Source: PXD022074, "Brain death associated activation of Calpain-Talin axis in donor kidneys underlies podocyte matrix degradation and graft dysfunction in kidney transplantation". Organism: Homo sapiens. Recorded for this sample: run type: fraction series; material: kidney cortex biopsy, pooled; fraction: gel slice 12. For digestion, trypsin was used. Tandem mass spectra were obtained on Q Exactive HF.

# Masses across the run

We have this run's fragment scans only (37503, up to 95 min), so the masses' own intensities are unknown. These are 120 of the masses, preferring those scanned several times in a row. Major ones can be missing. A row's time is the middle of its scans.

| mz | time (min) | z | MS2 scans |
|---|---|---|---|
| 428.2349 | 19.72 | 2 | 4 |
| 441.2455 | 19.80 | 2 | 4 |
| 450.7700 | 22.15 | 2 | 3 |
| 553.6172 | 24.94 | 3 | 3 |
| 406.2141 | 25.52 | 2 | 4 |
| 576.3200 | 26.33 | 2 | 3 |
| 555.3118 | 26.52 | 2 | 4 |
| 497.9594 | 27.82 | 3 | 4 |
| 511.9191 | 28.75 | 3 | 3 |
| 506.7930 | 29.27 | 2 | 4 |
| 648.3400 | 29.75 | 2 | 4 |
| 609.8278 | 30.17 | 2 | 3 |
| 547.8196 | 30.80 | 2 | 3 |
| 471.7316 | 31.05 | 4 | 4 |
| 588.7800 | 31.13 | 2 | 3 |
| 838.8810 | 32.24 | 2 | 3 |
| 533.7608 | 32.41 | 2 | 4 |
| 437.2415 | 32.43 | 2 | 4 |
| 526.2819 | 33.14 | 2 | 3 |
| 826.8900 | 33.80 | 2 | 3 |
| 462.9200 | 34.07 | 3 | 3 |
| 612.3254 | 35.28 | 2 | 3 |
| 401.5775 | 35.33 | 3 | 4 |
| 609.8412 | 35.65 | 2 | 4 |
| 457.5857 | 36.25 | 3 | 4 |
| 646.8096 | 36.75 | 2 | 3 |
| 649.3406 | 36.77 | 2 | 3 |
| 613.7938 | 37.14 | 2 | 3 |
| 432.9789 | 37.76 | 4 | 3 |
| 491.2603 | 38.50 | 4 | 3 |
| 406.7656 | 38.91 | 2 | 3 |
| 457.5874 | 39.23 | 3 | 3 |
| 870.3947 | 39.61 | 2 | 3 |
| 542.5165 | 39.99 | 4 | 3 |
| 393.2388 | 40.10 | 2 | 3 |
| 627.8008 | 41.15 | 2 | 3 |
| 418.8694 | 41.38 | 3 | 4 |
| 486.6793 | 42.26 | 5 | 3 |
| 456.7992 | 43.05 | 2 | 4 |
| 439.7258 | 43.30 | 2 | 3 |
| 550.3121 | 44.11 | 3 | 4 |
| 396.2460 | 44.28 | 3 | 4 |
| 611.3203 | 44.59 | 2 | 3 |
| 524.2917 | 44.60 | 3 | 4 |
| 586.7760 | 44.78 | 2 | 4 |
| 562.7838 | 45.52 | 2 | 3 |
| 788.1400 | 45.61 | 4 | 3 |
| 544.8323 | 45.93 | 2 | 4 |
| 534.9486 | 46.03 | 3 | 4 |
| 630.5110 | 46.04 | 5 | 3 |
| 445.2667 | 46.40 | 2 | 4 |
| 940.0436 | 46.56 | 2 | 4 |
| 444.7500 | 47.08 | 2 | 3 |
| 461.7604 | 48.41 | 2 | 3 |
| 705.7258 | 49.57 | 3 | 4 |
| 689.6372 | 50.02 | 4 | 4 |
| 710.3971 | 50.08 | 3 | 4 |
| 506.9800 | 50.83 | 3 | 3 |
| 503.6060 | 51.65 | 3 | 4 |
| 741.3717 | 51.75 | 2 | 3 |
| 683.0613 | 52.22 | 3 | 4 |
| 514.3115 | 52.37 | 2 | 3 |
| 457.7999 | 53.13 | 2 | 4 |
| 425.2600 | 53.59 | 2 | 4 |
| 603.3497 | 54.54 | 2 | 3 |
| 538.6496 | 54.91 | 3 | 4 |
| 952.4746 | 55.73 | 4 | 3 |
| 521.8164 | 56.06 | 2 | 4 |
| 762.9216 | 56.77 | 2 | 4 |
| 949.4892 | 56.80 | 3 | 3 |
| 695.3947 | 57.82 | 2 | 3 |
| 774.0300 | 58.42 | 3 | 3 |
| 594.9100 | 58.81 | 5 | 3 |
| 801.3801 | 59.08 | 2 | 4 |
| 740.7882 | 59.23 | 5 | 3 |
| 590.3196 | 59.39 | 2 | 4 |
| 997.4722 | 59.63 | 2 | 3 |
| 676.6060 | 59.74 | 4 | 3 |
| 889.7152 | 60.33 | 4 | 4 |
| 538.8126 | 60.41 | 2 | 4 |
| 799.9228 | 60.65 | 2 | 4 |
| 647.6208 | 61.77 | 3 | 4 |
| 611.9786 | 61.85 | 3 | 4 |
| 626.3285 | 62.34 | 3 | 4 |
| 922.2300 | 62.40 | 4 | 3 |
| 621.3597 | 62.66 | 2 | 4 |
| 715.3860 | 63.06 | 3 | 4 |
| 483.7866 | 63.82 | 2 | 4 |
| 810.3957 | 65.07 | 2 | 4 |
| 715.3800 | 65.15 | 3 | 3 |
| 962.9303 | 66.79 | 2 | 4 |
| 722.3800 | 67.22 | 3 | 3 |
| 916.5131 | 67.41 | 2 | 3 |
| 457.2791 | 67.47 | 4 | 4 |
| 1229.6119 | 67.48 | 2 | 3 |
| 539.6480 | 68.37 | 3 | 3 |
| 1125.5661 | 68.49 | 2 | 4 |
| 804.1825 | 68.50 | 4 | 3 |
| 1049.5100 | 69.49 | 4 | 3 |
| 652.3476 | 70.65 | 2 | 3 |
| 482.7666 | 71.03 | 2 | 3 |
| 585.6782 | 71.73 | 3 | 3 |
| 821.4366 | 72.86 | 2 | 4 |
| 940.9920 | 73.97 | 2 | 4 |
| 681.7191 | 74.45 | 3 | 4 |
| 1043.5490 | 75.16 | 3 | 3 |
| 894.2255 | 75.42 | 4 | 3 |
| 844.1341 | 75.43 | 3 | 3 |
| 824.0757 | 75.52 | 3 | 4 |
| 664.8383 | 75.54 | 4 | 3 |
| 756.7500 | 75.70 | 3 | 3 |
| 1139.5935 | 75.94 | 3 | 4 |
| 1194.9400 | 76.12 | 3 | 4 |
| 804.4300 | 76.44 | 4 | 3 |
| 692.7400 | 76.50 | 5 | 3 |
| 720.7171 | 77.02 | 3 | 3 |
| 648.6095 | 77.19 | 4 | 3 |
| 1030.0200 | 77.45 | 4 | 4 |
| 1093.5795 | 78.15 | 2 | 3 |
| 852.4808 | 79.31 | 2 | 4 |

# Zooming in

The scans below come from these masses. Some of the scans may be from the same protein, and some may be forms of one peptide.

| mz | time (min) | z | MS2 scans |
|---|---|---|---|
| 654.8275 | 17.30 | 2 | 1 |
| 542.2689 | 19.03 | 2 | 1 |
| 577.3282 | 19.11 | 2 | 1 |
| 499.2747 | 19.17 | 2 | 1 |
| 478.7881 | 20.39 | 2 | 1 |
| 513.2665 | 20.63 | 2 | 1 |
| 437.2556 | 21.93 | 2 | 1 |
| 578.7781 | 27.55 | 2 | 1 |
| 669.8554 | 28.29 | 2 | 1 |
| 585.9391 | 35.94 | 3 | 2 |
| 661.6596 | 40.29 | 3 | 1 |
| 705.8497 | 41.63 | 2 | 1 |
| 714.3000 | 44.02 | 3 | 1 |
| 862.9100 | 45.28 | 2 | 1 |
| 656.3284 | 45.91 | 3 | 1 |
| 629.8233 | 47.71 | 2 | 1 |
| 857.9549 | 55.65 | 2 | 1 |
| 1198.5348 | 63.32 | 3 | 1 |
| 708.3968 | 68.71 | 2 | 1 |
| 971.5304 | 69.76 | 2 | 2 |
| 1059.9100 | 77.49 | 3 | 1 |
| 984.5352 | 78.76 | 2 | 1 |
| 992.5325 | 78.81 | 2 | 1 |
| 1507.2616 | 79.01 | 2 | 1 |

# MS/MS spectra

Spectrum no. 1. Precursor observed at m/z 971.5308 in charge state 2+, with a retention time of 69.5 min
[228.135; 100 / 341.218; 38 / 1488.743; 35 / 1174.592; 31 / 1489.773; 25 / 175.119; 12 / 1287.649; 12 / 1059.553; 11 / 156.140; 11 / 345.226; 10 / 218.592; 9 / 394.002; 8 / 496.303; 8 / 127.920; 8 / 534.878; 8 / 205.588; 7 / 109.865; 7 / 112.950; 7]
Best hit: LNIISNLDC(cam)VNEVIGIR - 0.90
Fragment annotation:
175.12 y1
345.23 y3
1059.55 y9
1174.59 y10
1287.65 y11
1488.74 y13
228.14 b2
341.22 b3

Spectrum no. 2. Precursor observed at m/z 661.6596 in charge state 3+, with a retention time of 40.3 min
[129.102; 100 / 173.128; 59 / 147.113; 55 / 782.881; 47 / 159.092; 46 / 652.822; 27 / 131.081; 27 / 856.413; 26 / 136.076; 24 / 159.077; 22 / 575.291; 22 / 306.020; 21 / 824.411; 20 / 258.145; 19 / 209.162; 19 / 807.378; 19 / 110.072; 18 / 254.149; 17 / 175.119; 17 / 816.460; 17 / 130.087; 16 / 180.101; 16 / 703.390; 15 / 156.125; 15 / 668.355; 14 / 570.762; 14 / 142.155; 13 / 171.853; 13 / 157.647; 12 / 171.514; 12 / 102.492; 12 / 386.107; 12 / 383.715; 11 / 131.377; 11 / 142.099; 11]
Best hit: ASLM(ox)NDDFEKIKNWQK - 0.99
Fragment annotation:
147.11 y1
575.29 y4
703.39 y5
816.46 y6
668.36 y10^2
782.88 y12^2
856.41 y13^2
159.08 b2
129.10 y1-H2O
130.09 y1-NH3
258.15 y2-NH3
824.41 y13-CH4SO^2
254.15 b3-H2O
131.08 a2
159.09 immonium W

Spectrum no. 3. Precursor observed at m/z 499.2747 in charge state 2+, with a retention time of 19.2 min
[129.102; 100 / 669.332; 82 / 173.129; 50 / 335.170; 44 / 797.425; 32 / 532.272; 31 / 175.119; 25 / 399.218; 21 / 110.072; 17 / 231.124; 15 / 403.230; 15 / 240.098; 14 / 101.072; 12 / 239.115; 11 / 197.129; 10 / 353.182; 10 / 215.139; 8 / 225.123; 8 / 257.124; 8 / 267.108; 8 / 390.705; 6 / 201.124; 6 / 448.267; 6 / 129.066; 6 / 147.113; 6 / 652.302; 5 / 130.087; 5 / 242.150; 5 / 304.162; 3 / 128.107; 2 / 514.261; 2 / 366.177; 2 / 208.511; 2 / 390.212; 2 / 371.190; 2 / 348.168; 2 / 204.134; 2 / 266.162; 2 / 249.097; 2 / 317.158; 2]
Best hit: SIKHEVER - 0.99
Fragment annotation:
175.12 y1
304.16 y2
403.23 y3
532.27 y4
669.33 y5
335.17 y5^2
797.43 y6
399.22 y6^2
201.12 b2
514.26 y4-H2O
652.30 y5-NH3
390.21 y6-H2O^2
390.71 y6-NH3^2
448.27 b4-H2O
173.13 a2
239.12 internal-HE-CO
249.10 internal-HE-H2O
266.16 internal-KH
267.11 internal-HE
348.17 internal-HEV-H2O
366.18 internal-HEV
110.07 immonium H

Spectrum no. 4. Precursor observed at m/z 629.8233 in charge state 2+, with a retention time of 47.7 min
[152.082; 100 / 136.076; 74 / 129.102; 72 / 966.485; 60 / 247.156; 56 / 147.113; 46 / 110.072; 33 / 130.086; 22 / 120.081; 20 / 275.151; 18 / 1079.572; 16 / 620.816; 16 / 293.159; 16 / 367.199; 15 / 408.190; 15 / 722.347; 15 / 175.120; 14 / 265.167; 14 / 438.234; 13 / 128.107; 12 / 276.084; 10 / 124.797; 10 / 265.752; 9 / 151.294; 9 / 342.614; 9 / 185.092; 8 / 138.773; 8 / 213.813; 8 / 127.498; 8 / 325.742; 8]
Best hit: (ac)-HLDLSNVAGYK - 0.85
Fragment annotation:
147.11 y1
367.20 y3
438.23 y4
966.49 y9
1079.57 y10
293.16 b2
408.19 b3
722.35 b6
129.10 y1-H2O
130.09 y1-NH3
275.15 b2-H2O
152.08 a1
265.17 a2
620.82 precursor-H2O^2
110.07 immonium H
136.08 immonium Y

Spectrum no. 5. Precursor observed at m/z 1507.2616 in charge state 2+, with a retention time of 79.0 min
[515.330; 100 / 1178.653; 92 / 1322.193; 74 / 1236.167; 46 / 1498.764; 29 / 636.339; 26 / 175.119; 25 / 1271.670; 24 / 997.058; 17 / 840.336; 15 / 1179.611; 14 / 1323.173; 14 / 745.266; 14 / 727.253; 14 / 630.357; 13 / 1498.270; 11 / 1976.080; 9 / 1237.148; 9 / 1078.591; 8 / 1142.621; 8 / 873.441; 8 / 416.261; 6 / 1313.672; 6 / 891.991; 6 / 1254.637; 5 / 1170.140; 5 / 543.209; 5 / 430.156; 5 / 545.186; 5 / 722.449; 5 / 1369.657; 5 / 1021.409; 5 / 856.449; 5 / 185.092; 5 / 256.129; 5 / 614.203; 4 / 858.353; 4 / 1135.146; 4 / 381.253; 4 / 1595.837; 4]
Best hit: (ac)-AAADGDDSLYPIAVLIDELRNEDVQLR - 0.99
Fragment annotation:
175.12 y1
416.26 y3
515.33 y4
630.36 y5
873.44 y7
1142.62 y9
1271.67 y10
891.99 y15^2
997.06 y17^2
1078.59 y18^2
1178.65 y20^2
1236.17 y21^2
1322.19 y23^2
185.09 b2
256.13 b3
543.21 b6
745.27 b8
858.35 b9
1021.41 b10
1254.64 y10-NH3
1369.66 y11-NH3
1595.84 y13-NH3
1976.08 y17-NH3
1170.14 y20-NH3^2
1313.67 y23-NH3^2
727.25 b8-H2O
840.34 b9-H2O
1498.27 precursor-H2O^2
1498.76 precursor-H2O^2 M+1

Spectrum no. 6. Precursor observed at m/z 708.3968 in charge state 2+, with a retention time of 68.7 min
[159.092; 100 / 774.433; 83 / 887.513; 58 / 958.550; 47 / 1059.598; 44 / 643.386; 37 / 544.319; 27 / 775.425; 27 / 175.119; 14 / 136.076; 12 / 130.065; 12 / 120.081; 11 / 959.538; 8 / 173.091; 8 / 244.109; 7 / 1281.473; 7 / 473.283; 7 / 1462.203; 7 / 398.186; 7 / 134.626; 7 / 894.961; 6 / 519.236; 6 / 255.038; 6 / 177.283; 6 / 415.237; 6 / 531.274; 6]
Best hit: LGWTALMVAAINR - 0.99
Fragment annotation:
175.12 y1
473.28 y4
544.32 y5
643.39 y6
774.43 y7
887.51 y8
958.55 y9
1059.60 y10
173.09 internal-TA
244.11 internal-GW
415.24 internal-ALMV
159.09 immonium W

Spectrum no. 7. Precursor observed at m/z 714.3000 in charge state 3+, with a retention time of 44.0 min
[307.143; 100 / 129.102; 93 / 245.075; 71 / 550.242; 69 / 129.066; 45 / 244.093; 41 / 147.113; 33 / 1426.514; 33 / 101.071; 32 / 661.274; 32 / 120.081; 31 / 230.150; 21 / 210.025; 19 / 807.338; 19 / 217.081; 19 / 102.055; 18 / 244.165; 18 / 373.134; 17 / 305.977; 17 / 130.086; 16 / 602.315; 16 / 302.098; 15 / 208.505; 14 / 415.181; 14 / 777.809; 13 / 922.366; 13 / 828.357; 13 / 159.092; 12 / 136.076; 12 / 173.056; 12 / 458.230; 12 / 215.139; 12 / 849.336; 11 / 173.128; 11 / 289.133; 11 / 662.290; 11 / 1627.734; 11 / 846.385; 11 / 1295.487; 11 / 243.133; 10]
Best hit: AGDELTKMEDEDEQGWC(cam)K - 0.99
Fragment annotation:
147.11 y1
307.14 y2
550.24 y4
807.34 y6
922.37 y7
1295.49 y10
1426.51 y11
777.81 y12^2
129.07 b2
244.09 b3
373.13 b4
129.10 y1-H2O
130.09 y1-NH3
289.13 y2-H2O
661.27 y5-NH3
101.07 a2
173.06 internal-GD
215.14 internal-LT
217.08 internal-DE-CO
230.15 internal-TK
243.13 internal-EL
245.08 internal-DE
302.10 internal-GDE
415.18 internal-GDEL
102.06 immonium E
159.09 immonium W

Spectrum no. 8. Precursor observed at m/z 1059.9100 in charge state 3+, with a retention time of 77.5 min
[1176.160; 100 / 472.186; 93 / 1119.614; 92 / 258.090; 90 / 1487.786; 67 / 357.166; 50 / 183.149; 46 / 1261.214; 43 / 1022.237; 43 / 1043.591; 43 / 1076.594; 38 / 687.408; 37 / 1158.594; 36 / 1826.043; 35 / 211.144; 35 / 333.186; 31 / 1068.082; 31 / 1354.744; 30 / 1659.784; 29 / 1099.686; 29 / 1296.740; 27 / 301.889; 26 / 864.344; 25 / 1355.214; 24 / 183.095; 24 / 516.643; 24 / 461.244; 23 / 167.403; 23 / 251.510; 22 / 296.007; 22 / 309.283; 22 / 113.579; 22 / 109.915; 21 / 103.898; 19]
Best hit: IPC(cam)VDAGLISPLVQLLNSKDQEVLLQTGR via the M+1 peak - 0.80
Fragment annotation:
333.19 y3
461.24 y4
687.41 y6
1043.59 y9
1158.59 y10
1487.79 y13
1119.61 y20^2
1176.16 y21^2
1261.21 y23^2
1296.74 y24^2
211.14 b2
183.15 a2
258.09 internal-PC(cam)
472.19 internal-PC(cam)VD

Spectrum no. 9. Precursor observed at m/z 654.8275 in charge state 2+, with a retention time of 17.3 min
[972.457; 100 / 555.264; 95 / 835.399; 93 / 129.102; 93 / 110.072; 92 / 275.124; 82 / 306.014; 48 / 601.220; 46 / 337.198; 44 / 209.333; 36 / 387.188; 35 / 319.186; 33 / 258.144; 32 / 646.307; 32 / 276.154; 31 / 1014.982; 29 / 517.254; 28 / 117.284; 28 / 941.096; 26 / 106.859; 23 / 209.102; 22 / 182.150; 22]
Best hit: KAHHAAC(cam)KEEK - 0.90
Fragment annotation:
276.15 y2
835.40 y7
972.46 y8
555.26 y9^2
337.20 b3
517.25 b9^2
129.10 y1-H2O
258.14 y2-H2O
387.19 y3-H2O
319.19 b3-H2O
646.31 precursor-NH3^2
209.10 internal-AH
275.12 internal-HH
110.07 immonium H

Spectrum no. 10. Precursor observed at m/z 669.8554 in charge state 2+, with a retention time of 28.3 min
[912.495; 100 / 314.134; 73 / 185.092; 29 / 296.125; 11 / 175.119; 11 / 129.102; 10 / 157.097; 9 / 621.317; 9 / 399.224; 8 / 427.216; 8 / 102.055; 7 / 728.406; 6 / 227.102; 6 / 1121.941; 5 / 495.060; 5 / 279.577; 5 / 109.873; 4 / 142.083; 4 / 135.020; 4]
Best hit: SPELPSPQAEKR - 0.90
Fragment annotation:
175.12 y1
728.41 y6
912.50 y8
185.09 b2
314.13 b3
427.22 b4
399.22 y7-H2O^2
296.13 b3-H2O
157.10 a2
227.10 internal-PE
102.06 immonium E

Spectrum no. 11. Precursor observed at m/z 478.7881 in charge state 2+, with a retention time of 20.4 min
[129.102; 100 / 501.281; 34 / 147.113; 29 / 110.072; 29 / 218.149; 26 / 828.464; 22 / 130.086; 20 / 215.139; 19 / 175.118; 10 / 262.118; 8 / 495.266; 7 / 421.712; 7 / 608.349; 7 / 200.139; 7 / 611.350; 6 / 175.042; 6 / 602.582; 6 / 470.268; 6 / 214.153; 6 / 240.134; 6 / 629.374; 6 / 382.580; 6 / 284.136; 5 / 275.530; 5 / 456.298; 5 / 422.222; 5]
Best hit: KAQKPWAK - 0.99
Fragment annotation:
147.11 y1
218.15 y2
501.28 y4
629.37 y5
828.46 y7
200.14 b2
456.30 b4
129.10 y1-H2O
130.09 y1-NH3
470.27 precursor-NH3^2

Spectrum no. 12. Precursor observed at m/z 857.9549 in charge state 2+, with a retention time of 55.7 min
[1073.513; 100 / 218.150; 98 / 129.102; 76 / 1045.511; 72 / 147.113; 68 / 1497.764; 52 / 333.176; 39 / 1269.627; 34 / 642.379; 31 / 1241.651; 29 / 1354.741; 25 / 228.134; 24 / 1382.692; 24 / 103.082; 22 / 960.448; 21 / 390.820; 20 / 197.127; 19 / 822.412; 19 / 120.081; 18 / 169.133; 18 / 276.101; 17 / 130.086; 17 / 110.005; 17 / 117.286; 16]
Best hit: RNTLEWC(cam)LPVIDAK - 0.90
Fragment annotation:
147.11 y1
218.15 y2
333.18 y3
642.38 y6
960.45 b7
1073.51 b8
1269.63 b10
1497.76 b12
129.10 y1-H2O
130.09 y1-NH3
1241.65 a10
169.13 internal-PV-CO
197.13 internal-PV

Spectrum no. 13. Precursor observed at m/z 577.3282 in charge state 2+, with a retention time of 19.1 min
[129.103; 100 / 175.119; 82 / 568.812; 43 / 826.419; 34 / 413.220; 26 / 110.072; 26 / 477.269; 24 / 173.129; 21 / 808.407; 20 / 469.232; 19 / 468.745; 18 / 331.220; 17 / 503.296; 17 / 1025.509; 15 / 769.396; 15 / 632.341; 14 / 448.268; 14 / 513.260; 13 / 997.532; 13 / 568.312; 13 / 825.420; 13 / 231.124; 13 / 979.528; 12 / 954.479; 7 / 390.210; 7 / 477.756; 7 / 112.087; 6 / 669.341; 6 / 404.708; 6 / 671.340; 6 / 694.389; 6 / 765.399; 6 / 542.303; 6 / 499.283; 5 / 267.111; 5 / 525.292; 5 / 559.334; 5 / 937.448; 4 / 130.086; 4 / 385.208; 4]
Compared with scan 3, this peptide measures about 156.11 Da heavier. Shared peaks include that scan's y1. Moved by the same mass, divided by the ion's charge: that scan's y3 to 559.33 (y4 here), y5^2 to 413.22 (y6^2 here), y6^2 to 477.27 (y7^2 here).
Best hit: SIKHEVERR - 0.99
Fragment annotation:
175.12 y1
331.22 y2
559.33 y4
413.22 y6^2
477.27 y7^2
694.39 b6
979.53 b8
542.30 y4-NH3
671.34 y5-NH3
808.41 y6-NH3
404.71 y6-NH3^2
525.29 y8-NH3^2
448.27 b4-H2O
173.13 a2
568.81 precursor-NH3^2
267.11 internal-HE
110.07 immonium H
112.09 immonium R-NH3
Likely interfering peptide: KAQGHELGASR (2+, m/z 577.31): y4 390.21, y5 503.30, y6 632.34, y7 769.40, y8 826.42, y9 954.48, y10 1025.51

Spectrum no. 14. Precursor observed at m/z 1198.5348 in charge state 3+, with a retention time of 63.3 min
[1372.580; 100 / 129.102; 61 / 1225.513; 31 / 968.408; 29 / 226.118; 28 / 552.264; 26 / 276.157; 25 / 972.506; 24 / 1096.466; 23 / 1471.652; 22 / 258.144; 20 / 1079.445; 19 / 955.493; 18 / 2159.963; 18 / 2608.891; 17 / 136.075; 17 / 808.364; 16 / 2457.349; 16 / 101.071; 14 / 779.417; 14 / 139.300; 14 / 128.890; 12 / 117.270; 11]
Best hit: SLKELDQGTPQYMENMEQVFEQC(cam)QQFEEK - 0.90
Fragment annotation:
276.16 y2
552.26 y4
968.41 y7
1096.47 y8
1225.51 y9
1372.58 y10
1471.65 y11
972.51 b9
129.10 y1-H2O
258.14 y2-H2O
1079.45 y8-NH3
226.12 internal-PQ
101.07 immonium Q
136.08 immonium Y

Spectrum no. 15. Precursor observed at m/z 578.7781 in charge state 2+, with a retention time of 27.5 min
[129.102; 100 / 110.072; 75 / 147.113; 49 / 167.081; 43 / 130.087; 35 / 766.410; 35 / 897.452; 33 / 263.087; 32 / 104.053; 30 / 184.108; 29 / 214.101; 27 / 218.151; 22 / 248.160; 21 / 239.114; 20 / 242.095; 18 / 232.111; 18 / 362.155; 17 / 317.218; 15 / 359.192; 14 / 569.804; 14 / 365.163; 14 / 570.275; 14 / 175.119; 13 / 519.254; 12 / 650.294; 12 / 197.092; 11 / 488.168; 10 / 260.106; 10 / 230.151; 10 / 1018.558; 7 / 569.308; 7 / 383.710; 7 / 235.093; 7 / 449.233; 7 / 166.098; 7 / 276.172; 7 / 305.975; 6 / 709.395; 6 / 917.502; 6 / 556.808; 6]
Best hit: QMMGGFKETK - 0.99
Fragment annotation:
147.11 y1
248.16 y2
709.40 y6
766.41 y7
383.71 y7^2
897.45 y8
449.23 y8^2
260.11 b2
129.10 y1-H2O
130.09 y1-NH3
230.15 y2-H2O
359.19 y3-H2O
242.10 b2-H2O
488.17 b5-NH3
232.11 a2
104.05 immonium M

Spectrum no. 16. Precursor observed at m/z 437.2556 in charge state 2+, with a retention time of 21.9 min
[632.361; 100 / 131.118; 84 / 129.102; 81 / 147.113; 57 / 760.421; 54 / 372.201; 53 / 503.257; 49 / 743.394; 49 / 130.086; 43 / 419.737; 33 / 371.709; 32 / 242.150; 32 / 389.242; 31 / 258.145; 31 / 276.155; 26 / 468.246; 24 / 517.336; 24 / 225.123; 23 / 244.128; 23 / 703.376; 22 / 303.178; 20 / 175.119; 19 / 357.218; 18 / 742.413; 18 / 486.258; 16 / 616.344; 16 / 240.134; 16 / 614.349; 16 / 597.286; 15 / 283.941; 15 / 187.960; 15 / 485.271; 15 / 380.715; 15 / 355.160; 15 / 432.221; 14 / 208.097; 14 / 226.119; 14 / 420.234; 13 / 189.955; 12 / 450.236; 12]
Best hit: LQDKIEK - 0.99
Fragment annotation:
147.11 y1
276.16 y2
389.24 y3
517.34 y4
632.36 y5
760.42 y6
380.72 y6^2
242.15 b2
485.27 b4
129.10 y1-H2O
130.09 y1-NH3
258.15 y2-H2O
614.35 y5-H2O
742.41 y6-H2O
743.39 y6-NH3
371.71 y6-H2O^2
372.20 y6-NH3^2
225.12 b2-NH3
468.25 b4-NH3
244.13 internal-DK
486.26 internal-DKIE

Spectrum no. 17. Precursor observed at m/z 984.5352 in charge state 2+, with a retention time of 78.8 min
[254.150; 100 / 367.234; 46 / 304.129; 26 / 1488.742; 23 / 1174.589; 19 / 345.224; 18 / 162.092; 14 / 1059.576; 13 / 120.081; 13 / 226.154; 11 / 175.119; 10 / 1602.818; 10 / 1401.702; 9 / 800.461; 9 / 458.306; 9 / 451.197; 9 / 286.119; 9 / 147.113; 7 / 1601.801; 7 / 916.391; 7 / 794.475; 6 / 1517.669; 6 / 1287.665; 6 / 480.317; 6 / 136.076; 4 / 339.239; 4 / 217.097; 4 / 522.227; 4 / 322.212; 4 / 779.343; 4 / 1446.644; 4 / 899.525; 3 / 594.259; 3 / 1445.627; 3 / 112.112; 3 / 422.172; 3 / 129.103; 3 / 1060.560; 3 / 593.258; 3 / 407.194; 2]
Compared with scan 1, this peptide measures about 26.01 Da heavier. Shared peaks include scan 1's y1, y3, y9, y10, y11 and y13. Shifted by that mass: scan 1's b2 to 254.15, b3 to 367.23.
Best hit: (+26)-LNIISNLDC(cam)VNEVIGIR - 0.85
Fragment annotation:
175.12 y1
345.22 y3
458.31 y4
800.46 y7
899.53 y8
1059.58 y9
1174.59 y10
1287.67 y11
1401.70 y12
1488.74 y13
1601.80 y14
254.15 b2
367.23 b3
480.32 b4
794.48 b7
112.11 a1
226.15 a2
339.24 a3

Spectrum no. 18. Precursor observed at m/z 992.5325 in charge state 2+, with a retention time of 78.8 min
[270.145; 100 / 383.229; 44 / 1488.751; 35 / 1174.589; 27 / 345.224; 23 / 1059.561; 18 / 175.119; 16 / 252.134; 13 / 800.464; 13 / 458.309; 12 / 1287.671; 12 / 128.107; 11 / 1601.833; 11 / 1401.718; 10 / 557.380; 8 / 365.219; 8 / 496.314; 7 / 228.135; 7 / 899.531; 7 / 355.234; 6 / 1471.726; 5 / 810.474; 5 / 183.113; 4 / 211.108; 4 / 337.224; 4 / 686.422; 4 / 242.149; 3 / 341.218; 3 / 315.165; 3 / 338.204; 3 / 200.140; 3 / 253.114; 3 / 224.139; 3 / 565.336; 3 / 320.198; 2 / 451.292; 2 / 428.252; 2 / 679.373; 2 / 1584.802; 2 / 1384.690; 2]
Against scan 1, the neutral mass is about 42.00 Da heavier. Recurring here: that scan's y1, y3, y9, y10, y11 and y13. Shifted by that mass: that scan's b2 to 270.15, b3 to 383.23.
Best hit: (ac)-LNIISNLDC(cam)VNEVIGIR - 0.80
Fragment annotation:
175.12 y1
345.22 y3
458.31 y4
557.38 y5
686.42 y6
800.46 y7
899.53 y8
1059.56 y9
1174.59 y10
1287.67 y11
1401.72 y12
1488.75 y13
1601.83 y14
270.15 b2
383.23 b3
496.31 b4
810.47 b7
1384.69 y12-NH3
1471.73 y13-NH3
1584.80 y14-NH3
252.13 b2-H2O
365.22 b3-H2O
565.34 b5-H2O
679.37 b6-H2O
128.11 a1
242.15 a2
355.23 a3
200.14 internal-NI-CO
228.14 internal-NI
315.17 internal-ISN
341.22 internal-NII
428.25 internal-NIIS

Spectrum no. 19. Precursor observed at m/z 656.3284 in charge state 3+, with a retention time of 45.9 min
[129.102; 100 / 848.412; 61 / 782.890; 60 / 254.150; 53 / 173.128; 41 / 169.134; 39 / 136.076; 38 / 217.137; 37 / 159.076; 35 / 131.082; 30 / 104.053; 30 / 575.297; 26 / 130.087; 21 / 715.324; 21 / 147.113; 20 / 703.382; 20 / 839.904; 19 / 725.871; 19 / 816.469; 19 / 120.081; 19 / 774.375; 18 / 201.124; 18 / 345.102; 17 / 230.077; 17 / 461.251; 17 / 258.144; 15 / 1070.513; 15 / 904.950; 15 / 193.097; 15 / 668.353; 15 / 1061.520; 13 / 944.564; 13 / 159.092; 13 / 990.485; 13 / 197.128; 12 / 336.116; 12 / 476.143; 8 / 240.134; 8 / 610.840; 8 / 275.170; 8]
Against scan 2, this peptide measures about 15.99 Da lighter. Recurring here: that scan's b2, y1, y4, y5, y6, y10^2 and y12^2. Shifted by that mass, divided by the ion's charge: scan 2's y13^2 to 848.41.
Best hit: ASLMNDDFEKIKNWQK - 0.99
Fragment annotation:
147.11 y1
275.17 y2
461.25 y3
575.30 y4
703.38 y5
816.47 y6
944.56 y7
610.84 y9^2
668.35 y10^2
725.87 y11^2
782.89 y12^2
848.41 y13^2
904.95 y14^2
159.08 b2
129.10 y1-H2O
130.09 y1-NH3
258.14 y2-NH3
774.38 y12-NH3^2
839.90 y13-NH3^2
254.15 b3-H2O
131.08 a2
173.13 internal-SL-CO
201.12 internal-SL
230.08 internal-ND
345.10 internal-NDD
476.14 internal-MNDD
104.05 immonium M
120.08 immonium F
159.09 immonium W

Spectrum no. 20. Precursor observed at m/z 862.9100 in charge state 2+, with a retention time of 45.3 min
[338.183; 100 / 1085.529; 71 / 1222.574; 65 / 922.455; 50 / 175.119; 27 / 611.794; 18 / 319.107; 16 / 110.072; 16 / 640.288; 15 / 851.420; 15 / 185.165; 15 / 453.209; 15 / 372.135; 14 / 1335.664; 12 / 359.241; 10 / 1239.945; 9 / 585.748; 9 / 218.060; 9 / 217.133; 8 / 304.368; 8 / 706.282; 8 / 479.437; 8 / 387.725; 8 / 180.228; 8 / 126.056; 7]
Best hit: GC(cam)TALHYAVLADDYR - 0.99
Fragment annotation:
175.12 y1
338.18 y2
453.21 y3
851.42 y7
922.46 y8
1085.53 y9
1222.57 y10
611.79 y10^2
1335.66 y11
218.06 b2
319.11 b3
640.29 b6
372.14 b4-H2O
110.07 immonium H

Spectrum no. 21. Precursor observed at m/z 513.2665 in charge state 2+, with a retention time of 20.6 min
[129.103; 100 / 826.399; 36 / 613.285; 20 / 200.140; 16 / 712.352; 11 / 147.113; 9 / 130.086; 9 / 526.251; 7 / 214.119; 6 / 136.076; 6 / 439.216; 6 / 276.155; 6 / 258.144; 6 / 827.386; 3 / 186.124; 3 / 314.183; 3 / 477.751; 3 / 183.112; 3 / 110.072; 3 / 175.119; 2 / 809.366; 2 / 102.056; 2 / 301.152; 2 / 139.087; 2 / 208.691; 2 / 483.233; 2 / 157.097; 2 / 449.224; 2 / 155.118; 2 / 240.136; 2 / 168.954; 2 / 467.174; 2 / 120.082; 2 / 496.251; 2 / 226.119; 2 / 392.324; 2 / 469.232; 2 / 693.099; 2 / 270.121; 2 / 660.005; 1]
Best hit: AKNVSSYEK - 0.99
Fragment annotation:
147.11 y1
276.16 y2
439.22 y3
526.25 y4
613.29 y5
712.35 y6
826.40 y7
477.75 y8^2
200.14 b2
314.18 b3
129.10 y1-H2O
130.09 y1-NH3
258.14 y2-H2O
809.37 y7-NH3
469.23 y8-NH3^2
183.11 b2-NH3
186.12 internal-NV-CO
214.12 internal-NV
301.15 internal-NVS
467.17 internal-SSYE
102.06 immonium E
136.08 immonium Y

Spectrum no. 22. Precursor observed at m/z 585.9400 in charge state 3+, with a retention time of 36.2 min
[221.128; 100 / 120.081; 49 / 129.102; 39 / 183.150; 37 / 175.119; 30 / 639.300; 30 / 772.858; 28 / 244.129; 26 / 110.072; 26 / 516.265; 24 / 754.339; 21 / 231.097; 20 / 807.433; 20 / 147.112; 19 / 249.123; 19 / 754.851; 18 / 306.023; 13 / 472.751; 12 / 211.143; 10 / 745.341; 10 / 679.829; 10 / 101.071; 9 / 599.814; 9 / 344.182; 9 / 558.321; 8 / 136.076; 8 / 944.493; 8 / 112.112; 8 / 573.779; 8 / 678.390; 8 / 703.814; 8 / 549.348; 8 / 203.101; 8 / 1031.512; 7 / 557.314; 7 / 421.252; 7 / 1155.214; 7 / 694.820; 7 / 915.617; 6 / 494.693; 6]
Best hit: TFTEMDSHEEKVFR - 0.99
Fragment annotation:
175.12 y1
421.25 y3
549.35 y4
678.39 y5
807.43 y6
944.49 y7
472.75 y7^2
1031.51 y8
516.27 y8^2
573.78 y9^2
639.30 y10^2
703.81 y11^2
754.34 y12^2
249.12 b2
694.82 y11-H2O^2
745.34 y12-H2O^2
221.13 a2
203.10 internal-TE-CO
231.10 internal-TE
110.07 immonium H
120.08 immonium F

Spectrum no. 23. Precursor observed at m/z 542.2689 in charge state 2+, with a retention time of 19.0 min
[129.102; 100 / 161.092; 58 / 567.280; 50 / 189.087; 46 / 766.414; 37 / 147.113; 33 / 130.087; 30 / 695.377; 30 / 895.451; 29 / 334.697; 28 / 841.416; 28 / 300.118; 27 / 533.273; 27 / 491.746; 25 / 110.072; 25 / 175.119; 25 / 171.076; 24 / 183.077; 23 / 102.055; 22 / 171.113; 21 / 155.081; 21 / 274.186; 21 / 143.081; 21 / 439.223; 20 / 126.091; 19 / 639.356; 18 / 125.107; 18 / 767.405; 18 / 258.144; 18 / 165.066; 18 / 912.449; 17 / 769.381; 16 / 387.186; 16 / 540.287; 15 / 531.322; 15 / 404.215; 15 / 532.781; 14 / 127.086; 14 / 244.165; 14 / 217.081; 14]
Best hit: TSEAKYQEK - 0.99
Fragment annotation:
147.11 y1
404.22 y3
567.28 y4
695.38 y5
766.41 y6
895.45 y7
491.75 y8^2
189.09 b2
129.10 y1-H2O
130.09 y1-NH3
258.14 y2-H2O
387.19 y3-NH3
439.22 y7-H2O^2
171.08 b2-H2O
300.12 b3-H2O
161.09 a2
217.08 internal-SE
102.06 immonium E

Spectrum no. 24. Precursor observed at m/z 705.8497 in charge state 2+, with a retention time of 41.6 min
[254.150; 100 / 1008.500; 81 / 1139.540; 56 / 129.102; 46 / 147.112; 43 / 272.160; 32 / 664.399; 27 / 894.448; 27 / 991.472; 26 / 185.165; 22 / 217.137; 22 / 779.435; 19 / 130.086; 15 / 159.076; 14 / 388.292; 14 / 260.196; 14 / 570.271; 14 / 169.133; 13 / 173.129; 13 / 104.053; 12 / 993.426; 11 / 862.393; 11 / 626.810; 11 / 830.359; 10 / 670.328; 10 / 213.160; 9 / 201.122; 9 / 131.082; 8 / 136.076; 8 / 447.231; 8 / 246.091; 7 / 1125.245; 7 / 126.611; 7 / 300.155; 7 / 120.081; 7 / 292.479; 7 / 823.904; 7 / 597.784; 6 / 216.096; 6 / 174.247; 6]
Compared with scan 19, the neutral mass is about 556.28 Da lighter. Shared peaks include that scan's b2 and y1. Shifted by that mass, divided by the ion's charge: scan 19's y6 to 260.20 (y2 here), y7 to 388.29 (y3 here), y13^2 to 570.27 (y9^2 here), y14^2 to 626.81 (y10^2 here).
Best hit: ASLMNDDFEKIK - 0.99
Fragment annotation:
147.11 y1
260.20 y2
388.29 y3
664.40 y5
779.44 y6
894.45 y7
1008.50 y8
1139.54 y9
570.27 y9^2
626.81 y10^2
670.33 y11^2
159.08 b2
272.16 b3
129.10 y1-H2O
130.09 y1-NH3
991.47 y8-NH3
254.15 b3-H2O
131.08 a2
173.13 internal-SL-CO
201.12 internal-SL
246.09 internal-MN
104.05 immonium M
120.08 immonium F

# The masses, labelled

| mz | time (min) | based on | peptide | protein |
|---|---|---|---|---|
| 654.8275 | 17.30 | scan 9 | KAHHAAC(cam)KEEK | PACSIN2 |
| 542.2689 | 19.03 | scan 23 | TSEAKYQEK | CLPB |
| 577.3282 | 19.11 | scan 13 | SIKHEVERR | CLPB |
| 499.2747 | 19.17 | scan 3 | SIKHEVER | CLPB |
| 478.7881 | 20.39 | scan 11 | KAQKPWAK | PACSIN2 (or a close relative) |
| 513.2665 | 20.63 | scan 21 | AKNVSSYEK | PACSIN2 |
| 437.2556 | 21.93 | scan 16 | LQDKIEK | PACSIN2 (or a close relative) |
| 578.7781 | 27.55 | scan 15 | QMMGGFKETK | PACSIN2 |
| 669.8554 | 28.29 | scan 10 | SPELPSPQAEKR | CLPB |
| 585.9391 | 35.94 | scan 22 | TFTEMDSHEEKVFR | ARCN1 |
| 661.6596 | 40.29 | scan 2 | ASLM(ox)NDDFEKIKNWQK | PACSIN2 |
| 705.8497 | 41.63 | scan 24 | ASLMNDDFEKIK | PACSIN2 |
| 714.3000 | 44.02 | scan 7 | AGDELTKMEDEDEQGWC(cam)K | PACSIN2 |
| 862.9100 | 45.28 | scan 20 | GC(cam)TALHYAVLADDYR | CLPB |
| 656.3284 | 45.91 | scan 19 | ASLMNDDFEKIKNWQK | PACSIN2 |
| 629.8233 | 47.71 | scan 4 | (ac)-HLDLSNVAGYK | PACSIN2 |
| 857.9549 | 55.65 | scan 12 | RNTLEWC(cam)LPVIDAK | ARCN1 |
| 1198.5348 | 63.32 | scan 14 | SLKELDQGTPQYMENMEQVFEQC(cam)QQFEEK | PACSIN2 |
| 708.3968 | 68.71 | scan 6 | LGWTALMVAAINR | CLPB |
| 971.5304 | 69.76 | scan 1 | LNIISNLDC(cam)VNEVIGIR | PPP2R1A (or a close relative) |
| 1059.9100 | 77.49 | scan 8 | IPC(cam)VDAGLISPLVQLLNSKDQEVLLQTGR via the M+1 peak (uncertain) | RAP1GDS1, if the peptide is right |
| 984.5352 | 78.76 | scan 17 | (+26)-LNIISNLDC(cam)VNEVIGIR | PPP2R1A (or a close relative) |
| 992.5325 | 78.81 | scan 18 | (ac)-LNIISNLDC(cam)VNEVIGIR (uncertain) | PPP2R1A (or a close relative), if the peptide is right |
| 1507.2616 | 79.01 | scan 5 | (ac)-AAADGDDSLYPIAVLIDELRNEDVQLR | PPP2R1A |

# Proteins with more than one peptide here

- Scans 1, 5 and 17: 2 peptides of Serine/threonine-protein phosphatase 2A 65 kDa regulatory subunit A alpha isoform (PPP2R1A, P30153). These scans cover residues 2-28 and 382-398 of its 589 residues. 1 of the peptides could also come from a close relative. Scan 18 may belong here too.
- Scans 2, 4, 7, 9, 11, 14, 15, 16, 19, 21 and 24: 10 peptides of Protein kinase C and casein kinase substrate in neurons protein 2 (PACSIN2, Q9UNF0). These scans cover residues 102-117, 123-132, 140-147, 157-167, 190-196, 211-239, 254-264, 382-390 and 449-466 of its 486 residues. 2 of the peptides could also come from a close relative.
- Scans 3, 6, 10, 13, 20 and 23: 6 peptides of Mitochondrial disaggregase (CLPB, Q9H078). These scans cover residues 166-178, 266-280, 317-325, 621-629 and 663-674 of its 707 residues.
- Scans 12 and 22: 2 peptides of Coatomer subunit delta (ARCN1, P48444). These scans cover residues 132-145 and 435-448 of its 511 residues.